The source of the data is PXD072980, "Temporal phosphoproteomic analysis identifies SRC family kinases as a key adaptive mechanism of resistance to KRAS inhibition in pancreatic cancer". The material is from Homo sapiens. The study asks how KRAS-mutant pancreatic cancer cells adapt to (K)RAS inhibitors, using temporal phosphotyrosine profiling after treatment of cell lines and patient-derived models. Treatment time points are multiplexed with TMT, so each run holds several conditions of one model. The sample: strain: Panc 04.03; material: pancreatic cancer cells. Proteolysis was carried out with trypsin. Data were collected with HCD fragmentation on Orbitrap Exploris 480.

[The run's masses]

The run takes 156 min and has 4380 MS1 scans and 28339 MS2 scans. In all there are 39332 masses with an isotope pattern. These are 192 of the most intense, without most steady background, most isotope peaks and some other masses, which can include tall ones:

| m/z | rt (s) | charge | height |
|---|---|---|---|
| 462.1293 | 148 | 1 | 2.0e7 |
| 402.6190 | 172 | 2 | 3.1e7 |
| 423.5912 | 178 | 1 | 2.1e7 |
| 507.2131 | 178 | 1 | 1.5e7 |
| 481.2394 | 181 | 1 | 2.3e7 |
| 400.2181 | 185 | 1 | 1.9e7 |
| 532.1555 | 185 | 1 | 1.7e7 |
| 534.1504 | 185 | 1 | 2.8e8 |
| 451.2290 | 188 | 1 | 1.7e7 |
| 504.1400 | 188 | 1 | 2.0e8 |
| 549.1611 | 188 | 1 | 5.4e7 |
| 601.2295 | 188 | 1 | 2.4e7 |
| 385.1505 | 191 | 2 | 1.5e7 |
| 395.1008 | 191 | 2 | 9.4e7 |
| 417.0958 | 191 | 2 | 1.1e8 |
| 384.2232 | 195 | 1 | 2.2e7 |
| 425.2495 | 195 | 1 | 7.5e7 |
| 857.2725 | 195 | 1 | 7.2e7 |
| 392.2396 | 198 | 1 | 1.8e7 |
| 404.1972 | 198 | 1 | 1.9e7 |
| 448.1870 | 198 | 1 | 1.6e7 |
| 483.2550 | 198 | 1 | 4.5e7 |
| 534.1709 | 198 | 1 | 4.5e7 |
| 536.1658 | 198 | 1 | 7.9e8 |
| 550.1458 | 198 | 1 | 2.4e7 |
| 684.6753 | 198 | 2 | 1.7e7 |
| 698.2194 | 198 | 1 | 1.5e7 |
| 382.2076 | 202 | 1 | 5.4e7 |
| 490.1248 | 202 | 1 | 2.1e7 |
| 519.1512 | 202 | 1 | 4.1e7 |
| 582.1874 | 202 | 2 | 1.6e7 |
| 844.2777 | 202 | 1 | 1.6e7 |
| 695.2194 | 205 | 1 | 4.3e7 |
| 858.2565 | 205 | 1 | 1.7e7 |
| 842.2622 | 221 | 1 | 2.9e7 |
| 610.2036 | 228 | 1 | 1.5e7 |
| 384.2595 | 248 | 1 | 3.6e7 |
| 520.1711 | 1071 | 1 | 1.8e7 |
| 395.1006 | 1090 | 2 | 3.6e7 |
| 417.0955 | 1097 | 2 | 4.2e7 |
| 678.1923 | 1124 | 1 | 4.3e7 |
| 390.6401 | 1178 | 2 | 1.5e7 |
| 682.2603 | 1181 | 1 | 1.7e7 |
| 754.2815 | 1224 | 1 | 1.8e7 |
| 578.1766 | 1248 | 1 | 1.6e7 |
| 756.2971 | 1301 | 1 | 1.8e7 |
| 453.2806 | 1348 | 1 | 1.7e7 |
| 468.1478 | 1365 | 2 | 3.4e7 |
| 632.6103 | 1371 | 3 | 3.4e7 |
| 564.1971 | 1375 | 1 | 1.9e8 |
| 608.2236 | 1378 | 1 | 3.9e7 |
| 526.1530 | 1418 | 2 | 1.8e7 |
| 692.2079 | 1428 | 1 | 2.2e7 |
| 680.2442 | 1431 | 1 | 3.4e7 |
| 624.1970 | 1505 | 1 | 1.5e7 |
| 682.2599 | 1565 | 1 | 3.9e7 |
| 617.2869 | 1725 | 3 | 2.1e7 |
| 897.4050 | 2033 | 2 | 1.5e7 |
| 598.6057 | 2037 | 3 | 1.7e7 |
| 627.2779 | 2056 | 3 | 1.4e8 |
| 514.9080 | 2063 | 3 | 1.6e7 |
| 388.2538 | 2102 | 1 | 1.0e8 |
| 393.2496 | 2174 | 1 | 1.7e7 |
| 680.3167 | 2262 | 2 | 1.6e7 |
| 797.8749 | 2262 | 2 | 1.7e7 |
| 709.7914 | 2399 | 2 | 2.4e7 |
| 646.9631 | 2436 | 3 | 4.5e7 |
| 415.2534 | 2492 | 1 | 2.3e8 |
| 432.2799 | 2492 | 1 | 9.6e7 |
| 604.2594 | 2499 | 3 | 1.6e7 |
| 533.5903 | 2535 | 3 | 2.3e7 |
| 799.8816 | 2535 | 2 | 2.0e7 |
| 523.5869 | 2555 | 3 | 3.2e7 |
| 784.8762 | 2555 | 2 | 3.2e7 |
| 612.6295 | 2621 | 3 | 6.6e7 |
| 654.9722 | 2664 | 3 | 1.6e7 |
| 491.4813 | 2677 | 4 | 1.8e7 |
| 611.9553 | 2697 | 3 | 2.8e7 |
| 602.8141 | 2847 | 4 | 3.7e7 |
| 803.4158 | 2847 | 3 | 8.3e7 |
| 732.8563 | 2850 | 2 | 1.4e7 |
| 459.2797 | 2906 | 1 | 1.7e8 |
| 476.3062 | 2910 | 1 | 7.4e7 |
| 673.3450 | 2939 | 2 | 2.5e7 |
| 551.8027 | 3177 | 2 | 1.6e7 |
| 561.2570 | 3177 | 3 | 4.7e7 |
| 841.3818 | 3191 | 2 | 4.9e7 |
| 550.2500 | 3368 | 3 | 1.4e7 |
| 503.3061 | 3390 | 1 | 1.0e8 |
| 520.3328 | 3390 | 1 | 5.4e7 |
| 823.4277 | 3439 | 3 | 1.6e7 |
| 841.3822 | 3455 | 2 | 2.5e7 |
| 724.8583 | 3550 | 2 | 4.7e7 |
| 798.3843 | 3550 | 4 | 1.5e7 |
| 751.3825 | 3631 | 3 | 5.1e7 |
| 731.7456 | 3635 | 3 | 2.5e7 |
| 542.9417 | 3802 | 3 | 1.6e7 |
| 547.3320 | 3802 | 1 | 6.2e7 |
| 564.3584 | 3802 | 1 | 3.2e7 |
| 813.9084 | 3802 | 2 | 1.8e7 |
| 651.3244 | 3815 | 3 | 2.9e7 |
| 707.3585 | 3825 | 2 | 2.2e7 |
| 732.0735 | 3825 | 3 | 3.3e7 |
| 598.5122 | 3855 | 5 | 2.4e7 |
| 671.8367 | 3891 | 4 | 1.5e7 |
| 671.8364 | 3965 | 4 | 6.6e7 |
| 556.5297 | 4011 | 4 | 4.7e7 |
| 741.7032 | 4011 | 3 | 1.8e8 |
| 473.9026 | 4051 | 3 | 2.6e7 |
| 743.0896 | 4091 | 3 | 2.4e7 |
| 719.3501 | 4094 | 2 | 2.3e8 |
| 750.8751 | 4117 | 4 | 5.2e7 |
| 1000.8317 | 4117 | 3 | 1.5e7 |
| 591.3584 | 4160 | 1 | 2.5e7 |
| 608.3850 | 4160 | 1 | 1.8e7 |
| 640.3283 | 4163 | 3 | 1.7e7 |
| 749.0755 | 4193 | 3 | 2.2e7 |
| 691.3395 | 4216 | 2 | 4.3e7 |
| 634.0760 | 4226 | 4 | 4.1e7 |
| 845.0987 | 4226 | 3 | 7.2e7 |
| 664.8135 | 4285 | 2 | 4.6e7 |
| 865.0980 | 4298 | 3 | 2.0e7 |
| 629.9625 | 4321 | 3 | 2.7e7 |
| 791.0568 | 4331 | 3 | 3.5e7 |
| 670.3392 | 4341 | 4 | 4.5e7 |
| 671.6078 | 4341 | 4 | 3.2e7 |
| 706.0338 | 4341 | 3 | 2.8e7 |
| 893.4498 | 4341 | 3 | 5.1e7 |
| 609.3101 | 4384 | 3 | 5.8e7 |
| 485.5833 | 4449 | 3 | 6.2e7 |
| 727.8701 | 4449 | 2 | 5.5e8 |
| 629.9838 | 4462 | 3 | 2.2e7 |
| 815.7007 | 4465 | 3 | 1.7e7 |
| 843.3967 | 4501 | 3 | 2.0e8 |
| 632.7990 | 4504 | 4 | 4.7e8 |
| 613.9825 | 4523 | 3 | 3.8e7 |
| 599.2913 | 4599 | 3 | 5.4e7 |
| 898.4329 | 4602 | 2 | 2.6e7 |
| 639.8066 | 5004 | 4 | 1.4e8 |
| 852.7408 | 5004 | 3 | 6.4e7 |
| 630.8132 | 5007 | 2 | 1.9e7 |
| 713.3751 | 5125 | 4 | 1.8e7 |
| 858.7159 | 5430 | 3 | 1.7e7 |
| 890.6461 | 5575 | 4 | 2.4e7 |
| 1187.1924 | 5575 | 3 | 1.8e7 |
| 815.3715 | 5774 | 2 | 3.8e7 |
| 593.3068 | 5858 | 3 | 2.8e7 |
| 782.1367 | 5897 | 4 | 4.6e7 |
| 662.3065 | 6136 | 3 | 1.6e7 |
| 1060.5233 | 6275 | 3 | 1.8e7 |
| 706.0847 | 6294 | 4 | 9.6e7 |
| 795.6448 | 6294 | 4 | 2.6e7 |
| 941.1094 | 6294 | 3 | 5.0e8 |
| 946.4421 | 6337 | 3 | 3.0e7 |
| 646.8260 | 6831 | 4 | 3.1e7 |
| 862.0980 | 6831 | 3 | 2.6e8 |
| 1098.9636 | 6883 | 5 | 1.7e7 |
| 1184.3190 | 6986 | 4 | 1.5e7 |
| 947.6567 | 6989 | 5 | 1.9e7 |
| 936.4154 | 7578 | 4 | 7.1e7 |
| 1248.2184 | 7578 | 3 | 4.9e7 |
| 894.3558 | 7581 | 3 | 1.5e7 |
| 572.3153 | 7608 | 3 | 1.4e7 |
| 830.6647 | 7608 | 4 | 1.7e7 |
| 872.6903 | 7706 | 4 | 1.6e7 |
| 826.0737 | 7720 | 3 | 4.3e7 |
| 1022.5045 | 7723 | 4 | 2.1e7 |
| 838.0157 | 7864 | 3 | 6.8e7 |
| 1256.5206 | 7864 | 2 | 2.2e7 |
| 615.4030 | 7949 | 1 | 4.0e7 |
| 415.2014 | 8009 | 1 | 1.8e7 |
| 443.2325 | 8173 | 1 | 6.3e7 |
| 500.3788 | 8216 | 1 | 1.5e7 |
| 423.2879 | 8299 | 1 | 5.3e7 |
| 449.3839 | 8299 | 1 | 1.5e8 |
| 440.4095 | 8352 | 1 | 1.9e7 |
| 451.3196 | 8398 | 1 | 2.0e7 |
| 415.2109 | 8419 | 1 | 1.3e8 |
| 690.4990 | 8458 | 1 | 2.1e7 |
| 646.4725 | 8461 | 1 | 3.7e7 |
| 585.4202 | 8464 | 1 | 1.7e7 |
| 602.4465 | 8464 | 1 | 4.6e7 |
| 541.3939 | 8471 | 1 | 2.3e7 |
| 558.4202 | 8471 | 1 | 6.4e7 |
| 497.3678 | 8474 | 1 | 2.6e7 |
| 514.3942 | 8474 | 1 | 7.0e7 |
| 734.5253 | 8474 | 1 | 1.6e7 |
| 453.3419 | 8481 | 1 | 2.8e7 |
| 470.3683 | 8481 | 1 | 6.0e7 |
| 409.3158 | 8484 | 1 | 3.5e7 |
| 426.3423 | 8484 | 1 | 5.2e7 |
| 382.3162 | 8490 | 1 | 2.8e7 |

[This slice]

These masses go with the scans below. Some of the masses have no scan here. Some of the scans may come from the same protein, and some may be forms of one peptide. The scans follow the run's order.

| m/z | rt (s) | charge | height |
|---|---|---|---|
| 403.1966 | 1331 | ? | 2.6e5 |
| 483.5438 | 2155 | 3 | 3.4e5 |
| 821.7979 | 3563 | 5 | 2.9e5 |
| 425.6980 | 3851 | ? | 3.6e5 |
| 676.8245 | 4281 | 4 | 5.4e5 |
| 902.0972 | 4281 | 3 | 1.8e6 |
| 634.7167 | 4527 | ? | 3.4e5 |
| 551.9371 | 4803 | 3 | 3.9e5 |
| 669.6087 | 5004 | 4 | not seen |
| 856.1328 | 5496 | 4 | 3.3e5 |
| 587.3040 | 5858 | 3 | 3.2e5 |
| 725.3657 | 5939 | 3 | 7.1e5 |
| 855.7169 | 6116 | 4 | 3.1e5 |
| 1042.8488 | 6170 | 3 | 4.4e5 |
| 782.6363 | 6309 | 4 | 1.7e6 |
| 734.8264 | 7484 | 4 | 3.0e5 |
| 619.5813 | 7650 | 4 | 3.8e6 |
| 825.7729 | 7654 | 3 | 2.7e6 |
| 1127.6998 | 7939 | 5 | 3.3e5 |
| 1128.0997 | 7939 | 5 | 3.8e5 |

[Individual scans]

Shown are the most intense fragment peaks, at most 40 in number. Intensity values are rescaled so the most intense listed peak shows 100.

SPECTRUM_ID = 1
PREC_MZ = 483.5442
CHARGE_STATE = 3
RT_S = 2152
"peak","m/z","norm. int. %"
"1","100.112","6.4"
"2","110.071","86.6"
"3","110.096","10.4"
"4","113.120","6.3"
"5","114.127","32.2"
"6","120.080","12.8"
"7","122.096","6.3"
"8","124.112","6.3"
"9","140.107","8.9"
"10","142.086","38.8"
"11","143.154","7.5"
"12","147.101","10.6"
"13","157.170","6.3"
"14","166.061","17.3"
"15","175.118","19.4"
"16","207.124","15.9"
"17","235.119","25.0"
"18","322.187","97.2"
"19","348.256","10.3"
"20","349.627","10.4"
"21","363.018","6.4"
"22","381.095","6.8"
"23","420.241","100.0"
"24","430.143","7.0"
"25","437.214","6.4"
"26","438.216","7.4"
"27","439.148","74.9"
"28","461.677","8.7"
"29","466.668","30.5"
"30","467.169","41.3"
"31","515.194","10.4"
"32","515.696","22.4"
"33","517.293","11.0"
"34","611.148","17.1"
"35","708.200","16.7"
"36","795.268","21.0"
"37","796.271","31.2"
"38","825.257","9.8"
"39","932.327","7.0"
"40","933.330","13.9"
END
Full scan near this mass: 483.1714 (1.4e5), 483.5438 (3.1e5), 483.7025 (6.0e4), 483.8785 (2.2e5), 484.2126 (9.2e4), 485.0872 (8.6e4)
Fragment assignments:
- 110.07: imm. H
- 120.08: imm. F
- 175.12: y1
- 207.12: int. PH-CO
- 235.12: int. PH
- 322.19: y2
- 381.10: int. HY(ph)
- 420.24: b1
- 437.21: y3
- 466.67: y6^2+
- 515.19: y7^2+
- 517.29: b2
- 611.15: int. HY(ph)DD
- 708.20: int. PHY(ph)DD
- 795.27: y5
- 932.33: y6
Match: (tmtpro)-DPHY(ph)DDFR
Certainty: high
From: Lipolysis-stimulated lipoprotein receptor (LSR, Q86X29)

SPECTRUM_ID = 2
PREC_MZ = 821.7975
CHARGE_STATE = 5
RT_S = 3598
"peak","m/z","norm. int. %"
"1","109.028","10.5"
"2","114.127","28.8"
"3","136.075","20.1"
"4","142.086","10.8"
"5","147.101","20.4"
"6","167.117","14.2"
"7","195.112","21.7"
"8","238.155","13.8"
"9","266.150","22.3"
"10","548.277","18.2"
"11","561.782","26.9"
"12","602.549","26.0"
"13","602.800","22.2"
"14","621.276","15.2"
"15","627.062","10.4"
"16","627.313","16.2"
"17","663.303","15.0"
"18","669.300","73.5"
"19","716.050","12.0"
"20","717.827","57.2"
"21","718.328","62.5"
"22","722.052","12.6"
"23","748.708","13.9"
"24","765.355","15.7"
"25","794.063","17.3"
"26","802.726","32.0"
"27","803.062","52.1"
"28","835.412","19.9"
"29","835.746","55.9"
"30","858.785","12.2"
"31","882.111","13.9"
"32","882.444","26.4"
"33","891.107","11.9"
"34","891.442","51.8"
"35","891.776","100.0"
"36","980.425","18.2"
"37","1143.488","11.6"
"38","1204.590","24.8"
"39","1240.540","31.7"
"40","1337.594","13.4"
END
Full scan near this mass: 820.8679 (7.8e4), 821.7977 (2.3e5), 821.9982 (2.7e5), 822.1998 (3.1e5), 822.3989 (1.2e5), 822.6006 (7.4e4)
Fragment assignments:
- 136.08: imm. Y
- 266.15: int. PPA
- 548.28: y5
- 663.30: y6
- 669.30: y12^2+
- 717.83: y13^2+
- 718.33: y13^2+ isotope
- 802.73: b13^3+
- 803.06: b13^3+ isotope
- 891.11: b16^3+
- 980.43: y9
- 1143.49: y10
- 1240.54: y11
- 1337.59: y12
Match: (tmtpro)-RRPHK(tmtpro)EEEEEAY(ph)YPPAPPPYSETDSQASR
Certainty: low
Not ruled out: (tmtpro)-RRPHK(tmtpro)EEEEEAYY(ph)PPAPPPYSETDSQASR [low]
From: Lipolysis-stimulated lipoprotein receptor (LSR, Q86X29)

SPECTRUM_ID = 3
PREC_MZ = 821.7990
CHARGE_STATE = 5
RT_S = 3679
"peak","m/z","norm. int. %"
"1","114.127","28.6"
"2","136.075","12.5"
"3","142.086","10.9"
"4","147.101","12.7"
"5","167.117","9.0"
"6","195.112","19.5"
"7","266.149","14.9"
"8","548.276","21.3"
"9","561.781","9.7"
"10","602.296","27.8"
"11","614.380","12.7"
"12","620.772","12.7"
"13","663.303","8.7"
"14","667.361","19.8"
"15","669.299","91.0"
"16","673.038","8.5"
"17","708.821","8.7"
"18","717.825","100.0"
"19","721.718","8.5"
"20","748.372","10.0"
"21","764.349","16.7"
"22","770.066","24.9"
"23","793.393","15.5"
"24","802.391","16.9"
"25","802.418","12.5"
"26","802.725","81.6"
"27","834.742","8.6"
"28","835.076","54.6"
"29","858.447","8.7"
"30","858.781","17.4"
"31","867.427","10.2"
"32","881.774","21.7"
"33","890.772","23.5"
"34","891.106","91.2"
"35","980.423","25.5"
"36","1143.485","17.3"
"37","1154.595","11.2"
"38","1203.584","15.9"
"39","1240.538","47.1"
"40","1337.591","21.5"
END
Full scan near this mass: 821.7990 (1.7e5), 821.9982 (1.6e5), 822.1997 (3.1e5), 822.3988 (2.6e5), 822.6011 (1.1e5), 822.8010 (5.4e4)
Fragment assignments:
- 136.08: imm. Y
- 167.12: int. PP-CO
- 195.11: int. PP
- 266.15: int. PPA
- 548.28: y5
- 620.77: y11^2+
- 663.30: y6
- 667.36: b11^3+
- 669.30: y12^2+
- 708.82: y13-H2O^2+
- 717.83: y13^2+
- 721.72: b12^3+
- 764.35: y7
- 802.73: b13^3+
- 835.08: b14^3+
- 867.43: b15^3+
- 891.11: b16^3+
- 980.42: y9
- 1143.49: y10
- 1203.58: b13^2+
- 1240.54: y11
- 1337.59: y12
Match: (tmtpro)-RRPHK(tmtpro)EEEEEAYY(ph)PPAPPPYSETDSQASR
Certainty: low
Not ruled out: (tmtpro)-RRPHK(tmtpro)EEEEEAY(ph)YPPAPPPYSETDSQASR [low]
From: Lipolysis-stimulated lipoprotein receptor (LSR, Q86X29)

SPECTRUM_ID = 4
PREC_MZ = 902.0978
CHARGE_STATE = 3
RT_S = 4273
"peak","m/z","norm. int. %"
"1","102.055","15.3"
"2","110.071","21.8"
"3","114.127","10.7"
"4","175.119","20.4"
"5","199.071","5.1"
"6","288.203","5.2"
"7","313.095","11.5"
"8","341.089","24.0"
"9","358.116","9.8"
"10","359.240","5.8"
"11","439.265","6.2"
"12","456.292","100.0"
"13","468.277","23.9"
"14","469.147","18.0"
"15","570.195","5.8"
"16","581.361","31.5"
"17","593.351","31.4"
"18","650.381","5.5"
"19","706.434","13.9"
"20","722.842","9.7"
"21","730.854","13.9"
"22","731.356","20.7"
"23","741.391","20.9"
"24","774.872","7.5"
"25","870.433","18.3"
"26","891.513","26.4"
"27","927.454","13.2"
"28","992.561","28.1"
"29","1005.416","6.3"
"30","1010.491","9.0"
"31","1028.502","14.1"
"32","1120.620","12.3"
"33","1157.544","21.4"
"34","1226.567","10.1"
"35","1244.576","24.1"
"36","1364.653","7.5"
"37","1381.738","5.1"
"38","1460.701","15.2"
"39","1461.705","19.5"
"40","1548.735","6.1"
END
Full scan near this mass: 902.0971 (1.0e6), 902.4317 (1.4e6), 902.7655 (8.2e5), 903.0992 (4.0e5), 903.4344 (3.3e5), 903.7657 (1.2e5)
Fragment assignments:
- 102.06: imm. E
- 110.07: imm. H
- 175.12: y1
- 288.20: y2
- 313.10: int. PY(ph)-CO
- 341.09: int. PY(ph)
- 359.24: y3
- 439.27: y4-NH3
- 456.29: y4
- 468.28: b1
- 469.15: int. PY(ph)Q
- 570.20: int. PY(ph)QT
- 581.36: b2
- 593.35: y5
- 706.43: y6
- 730.85: y12^2+
- 731.36: y12^2+ isotope
- 741.39: b3
- 870.43: b4
- 891.51: y8
- 927.45: b5
- 992.56: y9
- 1010.49: b6-H2O
- 1028.50: b6
- 1120.62: y10
- 1157.54: b7
- 1226.57: b8-H2O
- 1244.58: b8
- 1460.70: y12
- 1461.71: y12 isotope
Match: (tmtpro)-YLC(cam)EGTESPY(ph)QTGQLHPAIR
Certainty: high
From: Receptor-type tyrosine-protein phosphatase kappa (PTPRK, Q15262)

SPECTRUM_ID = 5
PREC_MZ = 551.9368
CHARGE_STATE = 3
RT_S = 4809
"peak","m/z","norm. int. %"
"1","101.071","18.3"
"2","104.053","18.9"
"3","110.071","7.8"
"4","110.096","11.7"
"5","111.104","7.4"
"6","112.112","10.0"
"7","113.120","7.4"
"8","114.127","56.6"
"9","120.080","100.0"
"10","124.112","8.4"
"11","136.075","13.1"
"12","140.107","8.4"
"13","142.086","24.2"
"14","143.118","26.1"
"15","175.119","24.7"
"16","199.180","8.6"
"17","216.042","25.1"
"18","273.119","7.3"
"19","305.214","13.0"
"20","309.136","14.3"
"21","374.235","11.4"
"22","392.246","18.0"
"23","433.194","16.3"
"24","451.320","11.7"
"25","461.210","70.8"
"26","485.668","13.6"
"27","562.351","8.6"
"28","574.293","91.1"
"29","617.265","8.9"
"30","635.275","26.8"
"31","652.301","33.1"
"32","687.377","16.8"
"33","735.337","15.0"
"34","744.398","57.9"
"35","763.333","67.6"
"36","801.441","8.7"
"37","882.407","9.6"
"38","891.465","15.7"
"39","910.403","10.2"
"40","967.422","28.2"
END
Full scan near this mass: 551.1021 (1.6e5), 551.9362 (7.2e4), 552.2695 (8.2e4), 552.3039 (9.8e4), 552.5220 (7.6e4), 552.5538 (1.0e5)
Fragment assignments:
- 101.07: imm. Q
- 120.08: imm. F
- 136.08: imm. Y
- 175.12: y1
- 216.04: imm. Y(ph)
- 273.12: y2-NH3
- 305.21: tag ion
- 392.25: b1
- 461.21: y4
- 574.29: y5
- 617.27: b2-H2O
- 635.28: b2
- 687.38: y6
- 735.34: a3
- 744.40: y7
- 763.33: b3
- 882.41: a4
- 891.47: y8
- 910.40: b4
- 967.42: b5
Match: (tmtpro)-SY(ph)QFGIIGNDR
Certainty: high
From: 182 kDa tankyrase-1-binding protein (TNKS1BP1, Q9C0C2)

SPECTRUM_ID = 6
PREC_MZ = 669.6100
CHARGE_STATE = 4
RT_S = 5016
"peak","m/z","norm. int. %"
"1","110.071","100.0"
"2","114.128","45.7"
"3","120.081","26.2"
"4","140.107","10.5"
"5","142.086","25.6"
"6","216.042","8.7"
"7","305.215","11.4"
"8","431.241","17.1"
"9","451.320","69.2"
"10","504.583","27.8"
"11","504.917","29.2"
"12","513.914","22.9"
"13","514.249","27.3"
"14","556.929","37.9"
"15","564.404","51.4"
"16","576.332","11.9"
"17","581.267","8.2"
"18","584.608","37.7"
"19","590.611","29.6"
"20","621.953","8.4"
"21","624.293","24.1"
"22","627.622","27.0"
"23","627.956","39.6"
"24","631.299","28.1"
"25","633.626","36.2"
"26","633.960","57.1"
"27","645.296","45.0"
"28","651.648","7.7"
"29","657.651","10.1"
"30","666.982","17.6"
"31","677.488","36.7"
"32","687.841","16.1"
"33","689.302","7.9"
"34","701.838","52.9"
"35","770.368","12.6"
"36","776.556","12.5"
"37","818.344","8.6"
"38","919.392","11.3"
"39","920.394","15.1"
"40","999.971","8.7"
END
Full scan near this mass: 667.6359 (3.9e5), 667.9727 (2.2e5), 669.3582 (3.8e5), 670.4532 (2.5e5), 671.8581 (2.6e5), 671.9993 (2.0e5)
Fragment assignments:
- 110.07: imm. H
- 216.04: imm. Y(ph)
- 305.22: tag ion
- 431.24: b5^2+
- 451.32: y1
- 513.91: b10^3+
- 514.25: b10^3+ isotope
- 556.93: b11^3+
- 564.40: y2
- 581.27: b7^2+
- 590.61: b12^3+
- 633.63: b13^3+
- 633.96: b13^3+ isotope
- 645.30: b8^2+
- 677.49: y3
- 701.84: b9^2+
- 770.37: b10^2+
- 776.56: y4
Match: (tmtpro)-REVGDY(ph)GQLHETEVLLK(tmtpro) with an M+1 precursor
Certainty: high
From: Tyrosine-protein kinase JAK2 (JAK2, O60674)

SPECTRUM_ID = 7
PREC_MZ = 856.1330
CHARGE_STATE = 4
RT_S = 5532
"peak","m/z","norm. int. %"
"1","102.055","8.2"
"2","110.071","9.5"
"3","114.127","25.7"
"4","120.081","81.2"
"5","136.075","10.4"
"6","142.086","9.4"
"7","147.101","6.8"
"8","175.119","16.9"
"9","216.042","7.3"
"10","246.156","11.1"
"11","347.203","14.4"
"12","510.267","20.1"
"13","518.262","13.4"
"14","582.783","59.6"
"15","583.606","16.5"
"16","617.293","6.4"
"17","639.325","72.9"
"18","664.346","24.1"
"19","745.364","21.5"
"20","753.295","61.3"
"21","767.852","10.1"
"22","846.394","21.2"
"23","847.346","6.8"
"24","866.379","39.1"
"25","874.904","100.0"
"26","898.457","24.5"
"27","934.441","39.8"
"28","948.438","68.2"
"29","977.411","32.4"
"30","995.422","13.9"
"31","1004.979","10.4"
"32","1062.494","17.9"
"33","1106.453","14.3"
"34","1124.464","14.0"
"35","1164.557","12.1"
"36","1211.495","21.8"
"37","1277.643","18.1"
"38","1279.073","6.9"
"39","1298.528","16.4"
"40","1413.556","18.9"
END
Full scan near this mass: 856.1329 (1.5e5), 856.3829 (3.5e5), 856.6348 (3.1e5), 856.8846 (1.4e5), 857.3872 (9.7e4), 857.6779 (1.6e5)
Fragment assignments:
- 102.06: imm. E
- 110.07: imm. H
- 120.08: imm. F
- 136.08: imm. Y
- 175.12: y1
- 216.04: imm. Y(ph)
- 246.16: y2
- 347.20: y3
- 510.27: y4
- 518.26: b6^2+
- 582.78: b7^2+
- 583.61: b13^3+
- 639.33: b8^2+
- 664.35: b3
- 745.36: b10^2+
- 753.30: y5
- 846.39: b12^2+
- 866.38: y6
- 874.90: b13^2+
- 898.46: b5
- 948.44: b14^2+
- 977.41: y7-H2O
- 995.42: y7
- 1004.98: b15^2+
- 1062.49: b16^2+
- 1106.45: y8-H2O
- 1124.46: y8
- 1164.56: b7
- 1211.50: y9
- 1277.64: b8
- 1298.53: y10
- 1413.56: y11
Match: (tmtpro)-ETEPHHELPDSDGFLDSSEEIY(ph)YTAR
Certainty: fairly high
Not ruled out: (tmtpro)-ETEPHHELPDSDGFLDSSEEIYY(ph)TAR [very low]
From: Mitogen-activated protein kinase kinase kinase kinase 3 (MAP4K3, Q8IVH8)

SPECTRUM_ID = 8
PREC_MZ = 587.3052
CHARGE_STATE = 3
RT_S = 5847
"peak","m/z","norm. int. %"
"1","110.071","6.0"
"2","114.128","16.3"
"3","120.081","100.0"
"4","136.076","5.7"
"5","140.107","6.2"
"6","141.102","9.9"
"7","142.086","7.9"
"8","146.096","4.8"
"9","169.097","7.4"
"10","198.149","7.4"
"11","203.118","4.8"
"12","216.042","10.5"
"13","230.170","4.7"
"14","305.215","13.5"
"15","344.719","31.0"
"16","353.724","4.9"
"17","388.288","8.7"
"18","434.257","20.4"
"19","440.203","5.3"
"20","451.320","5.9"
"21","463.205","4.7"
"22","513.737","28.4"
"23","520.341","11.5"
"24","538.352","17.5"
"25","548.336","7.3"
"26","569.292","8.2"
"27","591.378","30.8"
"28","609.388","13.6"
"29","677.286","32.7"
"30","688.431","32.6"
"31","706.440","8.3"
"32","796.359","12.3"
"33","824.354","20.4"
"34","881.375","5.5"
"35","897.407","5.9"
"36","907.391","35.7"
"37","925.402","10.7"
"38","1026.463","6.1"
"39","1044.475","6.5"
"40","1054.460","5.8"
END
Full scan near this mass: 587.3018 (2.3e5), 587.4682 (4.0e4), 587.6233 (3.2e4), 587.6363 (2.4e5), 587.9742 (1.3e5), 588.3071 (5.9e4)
Fragment assignments:
- 305.22: tag ion
- 344.72: b3^2+
- 451.32: y1
- 520.34: y2-H2O
- 538.35: y2
- 688.43: b3
- 1054.46: y6-H2O
Match: (tmtpro)-QVRS(ph)SVT(ph)SK(tmtpro)
Certainty: very low
Not ruled out: (tmtpro)-QVRSS(ph)VT(ph)SK(tmtpro) [very low]; (tmtpro)-QVRS(ph)S(ph)VTSK(tmtpro) [very low]
From: Isoform 2 of Helicase MOV-10 (MOV10, Q9HCE1-2)

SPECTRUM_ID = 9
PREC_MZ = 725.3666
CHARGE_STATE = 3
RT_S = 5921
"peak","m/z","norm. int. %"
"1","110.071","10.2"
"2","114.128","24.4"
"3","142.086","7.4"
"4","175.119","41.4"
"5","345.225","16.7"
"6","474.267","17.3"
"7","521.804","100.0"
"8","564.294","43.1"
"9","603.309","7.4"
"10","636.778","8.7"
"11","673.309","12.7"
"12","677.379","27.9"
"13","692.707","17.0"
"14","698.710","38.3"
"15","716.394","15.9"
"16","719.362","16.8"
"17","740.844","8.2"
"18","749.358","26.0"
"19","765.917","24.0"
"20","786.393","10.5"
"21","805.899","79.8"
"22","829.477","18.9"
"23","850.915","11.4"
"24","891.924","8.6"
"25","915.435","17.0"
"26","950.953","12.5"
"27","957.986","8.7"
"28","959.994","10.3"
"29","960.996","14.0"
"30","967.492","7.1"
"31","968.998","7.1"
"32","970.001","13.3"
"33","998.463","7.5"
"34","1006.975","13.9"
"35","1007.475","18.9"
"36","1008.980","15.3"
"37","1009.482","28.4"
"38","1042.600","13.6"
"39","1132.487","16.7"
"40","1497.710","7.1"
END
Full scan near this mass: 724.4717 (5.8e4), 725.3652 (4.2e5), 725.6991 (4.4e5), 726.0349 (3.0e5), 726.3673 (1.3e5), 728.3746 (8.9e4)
Fragment assignments:
- 175.12: y1
- 345.23: y3
- 474.27: y4
- 521.80: y9^2+
- 564.29: b3
- 603.31: y5
- 673.31: b9^2+
- 677.38: b4
- 692.71: precursor-H3PO4^3+
- 716.39: y6
- 719.36: precursor-H2O^3+
- 740.84: y12-NH3^2+
- 749.36: y12^2+
- 786.39: b11^2+
- 805.90: y13^2+
- 829.48: y7
- 850.92: b12^2+
- 891.92: y15^2+
- 915.44: b13^2+
- 950.95: b14^2+
- 1042.60: y9
- 1132.49: b7
- 1497.71: y12
Match: (tmtpro)-SGDLPY(ph)DGRLLEEAVR
Certainty: high
From: Lipolysis-stimulated lipoprotein receptor (LSR, Q86X29)

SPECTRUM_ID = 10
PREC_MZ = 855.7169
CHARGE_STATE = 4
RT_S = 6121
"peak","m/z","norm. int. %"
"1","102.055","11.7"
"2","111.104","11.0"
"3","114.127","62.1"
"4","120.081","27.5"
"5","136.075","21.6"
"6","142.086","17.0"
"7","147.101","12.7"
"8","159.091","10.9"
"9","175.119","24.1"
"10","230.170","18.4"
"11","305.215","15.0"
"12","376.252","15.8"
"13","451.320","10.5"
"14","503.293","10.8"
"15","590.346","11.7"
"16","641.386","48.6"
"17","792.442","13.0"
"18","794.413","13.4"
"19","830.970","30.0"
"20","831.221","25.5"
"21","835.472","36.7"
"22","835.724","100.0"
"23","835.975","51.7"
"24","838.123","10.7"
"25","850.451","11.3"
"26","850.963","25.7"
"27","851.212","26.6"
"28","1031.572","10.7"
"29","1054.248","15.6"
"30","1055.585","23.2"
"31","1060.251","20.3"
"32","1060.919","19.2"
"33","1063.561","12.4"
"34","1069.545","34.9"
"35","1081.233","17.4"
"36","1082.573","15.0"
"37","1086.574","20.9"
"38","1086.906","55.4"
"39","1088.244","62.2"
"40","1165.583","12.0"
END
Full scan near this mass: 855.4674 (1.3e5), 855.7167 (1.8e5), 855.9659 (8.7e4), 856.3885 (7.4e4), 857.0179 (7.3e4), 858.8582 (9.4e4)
Fragment assignments:
- 102.06: imm. E
- 136.08: imm. Y
- 175.12: y1
- 305.22: tag ion
- 376.25: b1
- 503.29: y4
- 641.39: b7^2+
- 792.44: b5
- 794.41: y6
- 830.97: precursor-H3PO4^4+
- 831.22: precursor-H3PO4^4+ isotope
- 838.12: b14^3+
- 850.96: precursor-H2O^4+
- 851.21: precursor-NH3^4+
- 1069.55: y14^2+
- 1165.58: y9
Match: (tmtpro)-ALSSEGK(tmtpro)PY(ph)VTK(tmtpro)EELYQNLTR with an M+1 precursor
Certainty: fairly high
From: Spectrin alpha chain, non-erythrocytic 1 (SPTAN1, Q13813)

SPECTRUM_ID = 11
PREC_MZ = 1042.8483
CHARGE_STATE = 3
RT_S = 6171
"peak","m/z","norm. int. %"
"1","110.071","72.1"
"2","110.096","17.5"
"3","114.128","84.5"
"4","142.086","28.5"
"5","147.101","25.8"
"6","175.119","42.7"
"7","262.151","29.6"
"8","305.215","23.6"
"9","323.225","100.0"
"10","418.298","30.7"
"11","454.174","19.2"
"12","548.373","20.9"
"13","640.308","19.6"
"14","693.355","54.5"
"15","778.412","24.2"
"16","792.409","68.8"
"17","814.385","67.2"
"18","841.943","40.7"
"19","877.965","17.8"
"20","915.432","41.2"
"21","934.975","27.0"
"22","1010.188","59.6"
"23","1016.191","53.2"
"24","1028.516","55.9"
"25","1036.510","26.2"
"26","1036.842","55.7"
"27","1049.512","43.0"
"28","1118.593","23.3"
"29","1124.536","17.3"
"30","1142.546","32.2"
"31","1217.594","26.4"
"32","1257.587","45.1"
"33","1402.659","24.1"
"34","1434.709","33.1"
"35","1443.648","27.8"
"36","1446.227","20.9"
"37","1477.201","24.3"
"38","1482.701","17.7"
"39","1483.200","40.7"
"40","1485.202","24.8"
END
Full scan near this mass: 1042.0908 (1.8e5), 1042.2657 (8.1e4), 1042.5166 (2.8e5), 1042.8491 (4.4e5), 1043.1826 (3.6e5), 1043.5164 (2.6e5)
Fragment assignments: no assignments
Match: no peptide assigned

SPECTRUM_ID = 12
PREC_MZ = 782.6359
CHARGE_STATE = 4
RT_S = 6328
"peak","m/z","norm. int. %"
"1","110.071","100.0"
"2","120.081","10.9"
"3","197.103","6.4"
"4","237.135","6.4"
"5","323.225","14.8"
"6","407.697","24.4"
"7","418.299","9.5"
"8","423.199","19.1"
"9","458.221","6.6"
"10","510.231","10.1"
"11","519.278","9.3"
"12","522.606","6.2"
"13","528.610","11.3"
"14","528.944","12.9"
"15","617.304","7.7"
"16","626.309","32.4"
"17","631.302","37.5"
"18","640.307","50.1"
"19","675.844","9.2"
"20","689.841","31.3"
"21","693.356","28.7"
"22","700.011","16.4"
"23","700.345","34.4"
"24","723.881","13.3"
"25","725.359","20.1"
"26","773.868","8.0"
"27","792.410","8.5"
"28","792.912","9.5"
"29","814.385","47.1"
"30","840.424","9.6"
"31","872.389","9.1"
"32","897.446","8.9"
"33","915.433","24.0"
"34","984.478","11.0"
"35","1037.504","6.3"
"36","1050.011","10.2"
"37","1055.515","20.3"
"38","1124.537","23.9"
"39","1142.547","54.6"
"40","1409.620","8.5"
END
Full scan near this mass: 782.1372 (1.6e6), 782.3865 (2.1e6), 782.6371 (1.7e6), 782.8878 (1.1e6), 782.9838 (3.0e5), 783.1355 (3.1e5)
Fragment assignments: no assignments
Match: no confident match

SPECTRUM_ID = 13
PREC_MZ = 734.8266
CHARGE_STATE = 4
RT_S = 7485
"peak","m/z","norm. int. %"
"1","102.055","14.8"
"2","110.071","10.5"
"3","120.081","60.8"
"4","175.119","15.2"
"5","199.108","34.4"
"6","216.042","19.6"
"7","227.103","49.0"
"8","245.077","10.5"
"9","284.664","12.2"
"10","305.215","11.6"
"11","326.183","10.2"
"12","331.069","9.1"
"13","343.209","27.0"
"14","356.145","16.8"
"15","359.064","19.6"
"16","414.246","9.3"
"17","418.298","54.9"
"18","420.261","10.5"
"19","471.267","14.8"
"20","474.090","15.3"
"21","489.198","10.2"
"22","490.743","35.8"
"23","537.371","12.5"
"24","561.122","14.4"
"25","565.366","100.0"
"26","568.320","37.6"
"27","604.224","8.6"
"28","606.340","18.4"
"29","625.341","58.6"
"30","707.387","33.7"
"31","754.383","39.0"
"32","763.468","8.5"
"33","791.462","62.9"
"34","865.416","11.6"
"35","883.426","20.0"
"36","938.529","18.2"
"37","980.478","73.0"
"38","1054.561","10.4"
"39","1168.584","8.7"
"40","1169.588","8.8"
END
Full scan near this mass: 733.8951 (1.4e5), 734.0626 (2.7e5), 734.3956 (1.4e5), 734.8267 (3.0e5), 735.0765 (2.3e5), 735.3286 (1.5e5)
Fragment assignments:
- 102.06: imm. E
- 120.08: imm. F
- 175.12: y1
- 199.11: int. PE-CO
- 216.04: imm. Y(ph)
- 227.10: int. PE
- 245.08: int. DE
- 284.66: y6^2+
- 305.22: tag ion
- 326.18: y3-NH3
- 331.07: int. DY(ph)-CO
- 343.21: y3
- 356.15: int. PEE
- 359.06: int. DY(ph)
- 414.25: y4
- 418.30: b1
- 471.27: y5
- 474.09: int. DY(ph)D
- 489.20: int. PEFD
- 490.74: y10^2+
- 537.37: a2
- 561.12: int. DSDY(ph)
- 565.37: b2
- 568.32: y6
- 604.22: int. PEFDD
- 625.34: y7
- 754.38: y8
- 763.47: a4
- 791.46: b4
- 865.42: y9-H2O
- 883.43: y9
- 938.53: b5
- 980.48: y10
- 1168.58: b7
- 1169.59: b7 isotope
Match: (tmtpro)-LFPEFDDSDY(ph)DEVPEEGPGAPAR
Certainty: medium
Not ruled out: (tmtpro)-LFPEFDDS(ph)DYDEVPEEGPGAPAR [very low]
From: Arf-GAP with Rho-GAP domain, ANK repeat and PH domain-containing protein 1 (ARAP1, Q96P48)

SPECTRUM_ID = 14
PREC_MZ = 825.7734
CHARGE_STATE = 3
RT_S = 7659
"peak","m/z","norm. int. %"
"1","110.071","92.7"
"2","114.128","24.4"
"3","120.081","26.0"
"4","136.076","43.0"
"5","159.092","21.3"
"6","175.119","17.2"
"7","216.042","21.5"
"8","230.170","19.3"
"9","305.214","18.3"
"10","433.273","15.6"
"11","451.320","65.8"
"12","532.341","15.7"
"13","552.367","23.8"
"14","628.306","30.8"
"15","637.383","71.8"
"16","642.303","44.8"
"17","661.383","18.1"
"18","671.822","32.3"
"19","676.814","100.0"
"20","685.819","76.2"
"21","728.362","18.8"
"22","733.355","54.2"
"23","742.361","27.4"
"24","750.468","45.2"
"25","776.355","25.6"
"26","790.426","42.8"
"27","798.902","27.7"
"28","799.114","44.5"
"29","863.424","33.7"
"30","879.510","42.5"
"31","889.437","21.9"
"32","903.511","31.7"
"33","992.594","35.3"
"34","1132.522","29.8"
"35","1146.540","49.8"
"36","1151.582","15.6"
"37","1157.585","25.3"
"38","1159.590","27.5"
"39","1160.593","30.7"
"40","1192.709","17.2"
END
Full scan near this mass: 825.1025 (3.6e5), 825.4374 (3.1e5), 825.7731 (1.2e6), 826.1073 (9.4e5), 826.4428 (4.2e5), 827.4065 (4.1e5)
Fragment assignments:
- 110.07: imm. H
- 136.08: imm. Y
- 216.04: imm. Y(ph)
- 305.21: tag ion
- 433.27: b1
- 451.32: y1
- 532.34: b2
- 637.38: y3
- 642.30: b7^2+
- 661.38: b3
- 676.81: b8-H2O^2+
- 685.82: b8^2+
- 733.36: b9-H2O^2+
- 742.36: b9^2+
- 750.47: y4
- 790.43: b4
- 798.90: b10^2+
- 863.42: b11^2+
- 879.51: y5
- 903.51: b5
- 992.59: y6
- 1146.54: b6
- 1192.71: y8
Match: (tmtpro)-QVEELY(ph)HSLLELGEK(tmtpro)
Certainty: high
From: Spectrin alpha chain, non-erythrocytic 1 (SPTAN1, Q13813)

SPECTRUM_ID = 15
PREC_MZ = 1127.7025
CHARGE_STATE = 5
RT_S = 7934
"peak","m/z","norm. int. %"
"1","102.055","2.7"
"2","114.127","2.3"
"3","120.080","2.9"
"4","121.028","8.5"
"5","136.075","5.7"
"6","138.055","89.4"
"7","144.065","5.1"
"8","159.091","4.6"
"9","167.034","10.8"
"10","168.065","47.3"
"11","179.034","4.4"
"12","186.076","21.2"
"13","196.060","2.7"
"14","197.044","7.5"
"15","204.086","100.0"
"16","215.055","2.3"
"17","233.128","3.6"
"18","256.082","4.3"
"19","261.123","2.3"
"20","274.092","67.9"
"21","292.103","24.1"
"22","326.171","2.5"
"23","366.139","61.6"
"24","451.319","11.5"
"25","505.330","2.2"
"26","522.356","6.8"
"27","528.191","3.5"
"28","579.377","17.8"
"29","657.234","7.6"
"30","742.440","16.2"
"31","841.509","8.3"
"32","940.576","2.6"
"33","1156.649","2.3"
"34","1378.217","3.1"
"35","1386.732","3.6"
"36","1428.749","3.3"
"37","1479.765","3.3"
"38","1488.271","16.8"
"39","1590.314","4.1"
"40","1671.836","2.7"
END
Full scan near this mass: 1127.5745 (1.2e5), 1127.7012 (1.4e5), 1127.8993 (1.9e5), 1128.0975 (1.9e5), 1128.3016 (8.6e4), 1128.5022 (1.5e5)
Fragment assignments:
- 102.06: imm. E
- 120.08: imm. F
- 136.08: imm. Y
- 138.06: oxonium HexNAc fragment
- 144.07: oxonium HexNAc fragment
- 168.07: oxonium HexNAc-2H2O
- 186.08: oxonium HexNAc-H2O
- 204.09: oxonium HexNAc
- 274.09: oxonium NeuAc-H2O
- 292.10: oxonium NeuAc
- 366.14: oxonium HexHexNAc
- 451.32: y1
- 505.33: b2
- 522.36: y2
- 528.19: oxonium Hex2HexNAc
- 579.38: y3
- 657.23: oxonium HexHexNAcNeuAc
- 742.44: y4
- 841.51: y5
- 940.58: y6
- 1156.65: y8
- 1386.73: Y0^2+
- 1488.27: Y1^2+
Match: (tmtpro)-SITFN(HexNAc5Hex6NeuAc3)ETYQDISEVVYGAK(tmtpro) with an M+1 precursor
Certainty: fairly high
From: Antithrombin-III (SERPINC1, P41361, Bos taurus), a common contaminant

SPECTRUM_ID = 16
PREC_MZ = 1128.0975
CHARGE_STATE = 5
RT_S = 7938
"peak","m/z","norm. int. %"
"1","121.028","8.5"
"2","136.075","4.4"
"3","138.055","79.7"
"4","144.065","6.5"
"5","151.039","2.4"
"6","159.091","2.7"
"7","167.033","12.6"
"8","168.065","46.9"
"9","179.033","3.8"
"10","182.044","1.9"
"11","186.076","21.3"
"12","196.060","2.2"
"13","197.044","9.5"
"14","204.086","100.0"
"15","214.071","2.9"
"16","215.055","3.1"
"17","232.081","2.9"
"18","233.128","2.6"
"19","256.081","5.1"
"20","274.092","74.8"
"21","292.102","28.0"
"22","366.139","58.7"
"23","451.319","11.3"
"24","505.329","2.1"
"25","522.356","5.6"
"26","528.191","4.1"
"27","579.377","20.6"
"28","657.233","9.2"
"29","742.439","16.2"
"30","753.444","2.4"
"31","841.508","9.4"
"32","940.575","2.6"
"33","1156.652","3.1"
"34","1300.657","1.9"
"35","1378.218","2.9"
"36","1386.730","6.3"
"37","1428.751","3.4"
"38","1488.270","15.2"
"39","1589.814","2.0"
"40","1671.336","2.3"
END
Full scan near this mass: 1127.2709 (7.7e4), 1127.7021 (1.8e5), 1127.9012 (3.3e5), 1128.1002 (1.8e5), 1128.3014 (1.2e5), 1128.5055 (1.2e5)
Fragment assignments:
- 136.08: imm. Y
- 138.06: oxonium HexNAc fragment
- 144.07: oxonium HexNAc fragment
- 168.07: oxonium HexNAc-2H2O
- 186.08: oxonium HexNAc-H2O
- 204.09: oxonium HexNAc
- 366.14: oxonium HexHexNAc
- 451.32: y1
- 505.33: b2
- 522.36: y2
- 528.19: oxonium Hex2HexNAc
- 579.38: y3
- 742.44: y4
- 753.44: b4
- 841.51: y5
- 940.58: y6
- 1156.65: y8
- 1386.73: Y0^2+
- 1488.27: Y1^2+
- 1589.81: Y2^2+
Match: (tmtpro)-SITFNETYQDISEVVYGAK(tmtpro) with an N-glycan of about 2864 Da, composition not settled
Certainty: fairly high
From: Antithrombin-III (SERPINC1, P41361, Bos taurus), a common contaminant

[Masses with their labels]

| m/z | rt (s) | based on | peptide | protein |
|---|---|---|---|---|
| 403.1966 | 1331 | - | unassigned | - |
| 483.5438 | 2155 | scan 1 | (tmtpro)-DPHY(ph)DDFR | LSR |
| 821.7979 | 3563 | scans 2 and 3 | (tmtpro)-RRPHK(tmtpro)EEEEEAYY(ph)PPAPPPYSETDSQASR (site uncertain) | LSR |
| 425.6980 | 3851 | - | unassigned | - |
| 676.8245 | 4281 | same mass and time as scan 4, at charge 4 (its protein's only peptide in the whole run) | (tmtpro)-YLC(cam)EGTESPY(ph)QTGQLHPAIR | PTPRK (rests on one peptide) |
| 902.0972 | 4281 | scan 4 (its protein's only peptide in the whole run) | (tmtpro)-YLC(cam)EGTESPY(ph)QTGQLHPAIR | PTPRK (rests on one peptide) |
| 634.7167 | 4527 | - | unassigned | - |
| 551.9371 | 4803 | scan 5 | (tmtpro)-SY(ph)QFGIIGNDR | TNKS1BP1 |
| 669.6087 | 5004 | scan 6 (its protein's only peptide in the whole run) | (tmtpro)-REVGDY(ph)GQLHETEVLLK(tmtpro) with an M+1 precursor | JAK2 (rests on one peptide) |
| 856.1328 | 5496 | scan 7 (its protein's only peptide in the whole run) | (tmtpro)-ETEPHHELPDSDGFLDSSEEIY(ph)YTAR (site uncertain) | MAP4K3 (rests on one peptide) |
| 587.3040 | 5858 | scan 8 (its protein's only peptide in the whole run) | (tmtpro)-QVRS(ph)SVT(ph)SK(tmtpro) (site uncertain) | MOV10 (rests on one peptide) |
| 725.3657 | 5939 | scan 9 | (tmtpro)-SGDLPY(ph)DGRLLEEAVR | LSR |
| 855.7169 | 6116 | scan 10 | (tmtpro)-ALSSEGK(tmtpro)PY(ph)VTK(tmtpro)EELYQNLTR with an M+1 precursor | SPTAN1 |
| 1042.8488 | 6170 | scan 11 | unassigned | - |
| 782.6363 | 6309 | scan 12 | unassigned | - |
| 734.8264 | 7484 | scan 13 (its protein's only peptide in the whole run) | (tmtpro)-LFPEFDDSDY(ph)DEVPEEGPGAPAR (site uncertain) | ARAP1 (rests on one peptide) |
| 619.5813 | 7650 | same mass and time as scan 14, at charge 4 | (tmtpro)-QVEELY(ph)HSLLELGEK(tmtpro) | SPTAN1 |
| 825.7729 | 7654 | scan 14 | (tmtpro)-QVEELY(ph)HSLLELGEK(tmtpro) | SPTAN1 |
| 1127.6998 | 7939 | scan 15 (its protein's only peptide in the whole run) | (tmtpro)-SITFN(HexNAc5Hex6NeuAc3)ETYQDISEVVYGAK(tmtpro) with an M+1 precursor | SERPINC1 of Bos taurus, a contaminant (rests on one peptide) |
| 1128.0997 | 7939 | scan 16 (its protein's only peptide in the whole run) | (tmtpro)-SITFNETYQDISEVVYGAK(tmtpro) with an N-glycan of about 2864 Da, composition not settled | SERPINC1 of Bos taurus, a contaminant (rests on one peptide) |

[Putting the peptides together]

- Scans 1, 2, 3 and 9: 3 peptides of Lipolysis-stimulated lipoprotein receptor (LSR, Q86X29). These scans cover residues 548-555, 581-596 and 604-632 of its 649 residues.
- Scans 10 and 14: 2 peptides of Spectrin alpha chain, non-erythrocytic 1 (SPTAN1, Q13813). These scans cover residues 1068-1082 and 2415-2435 of its 2472 residues.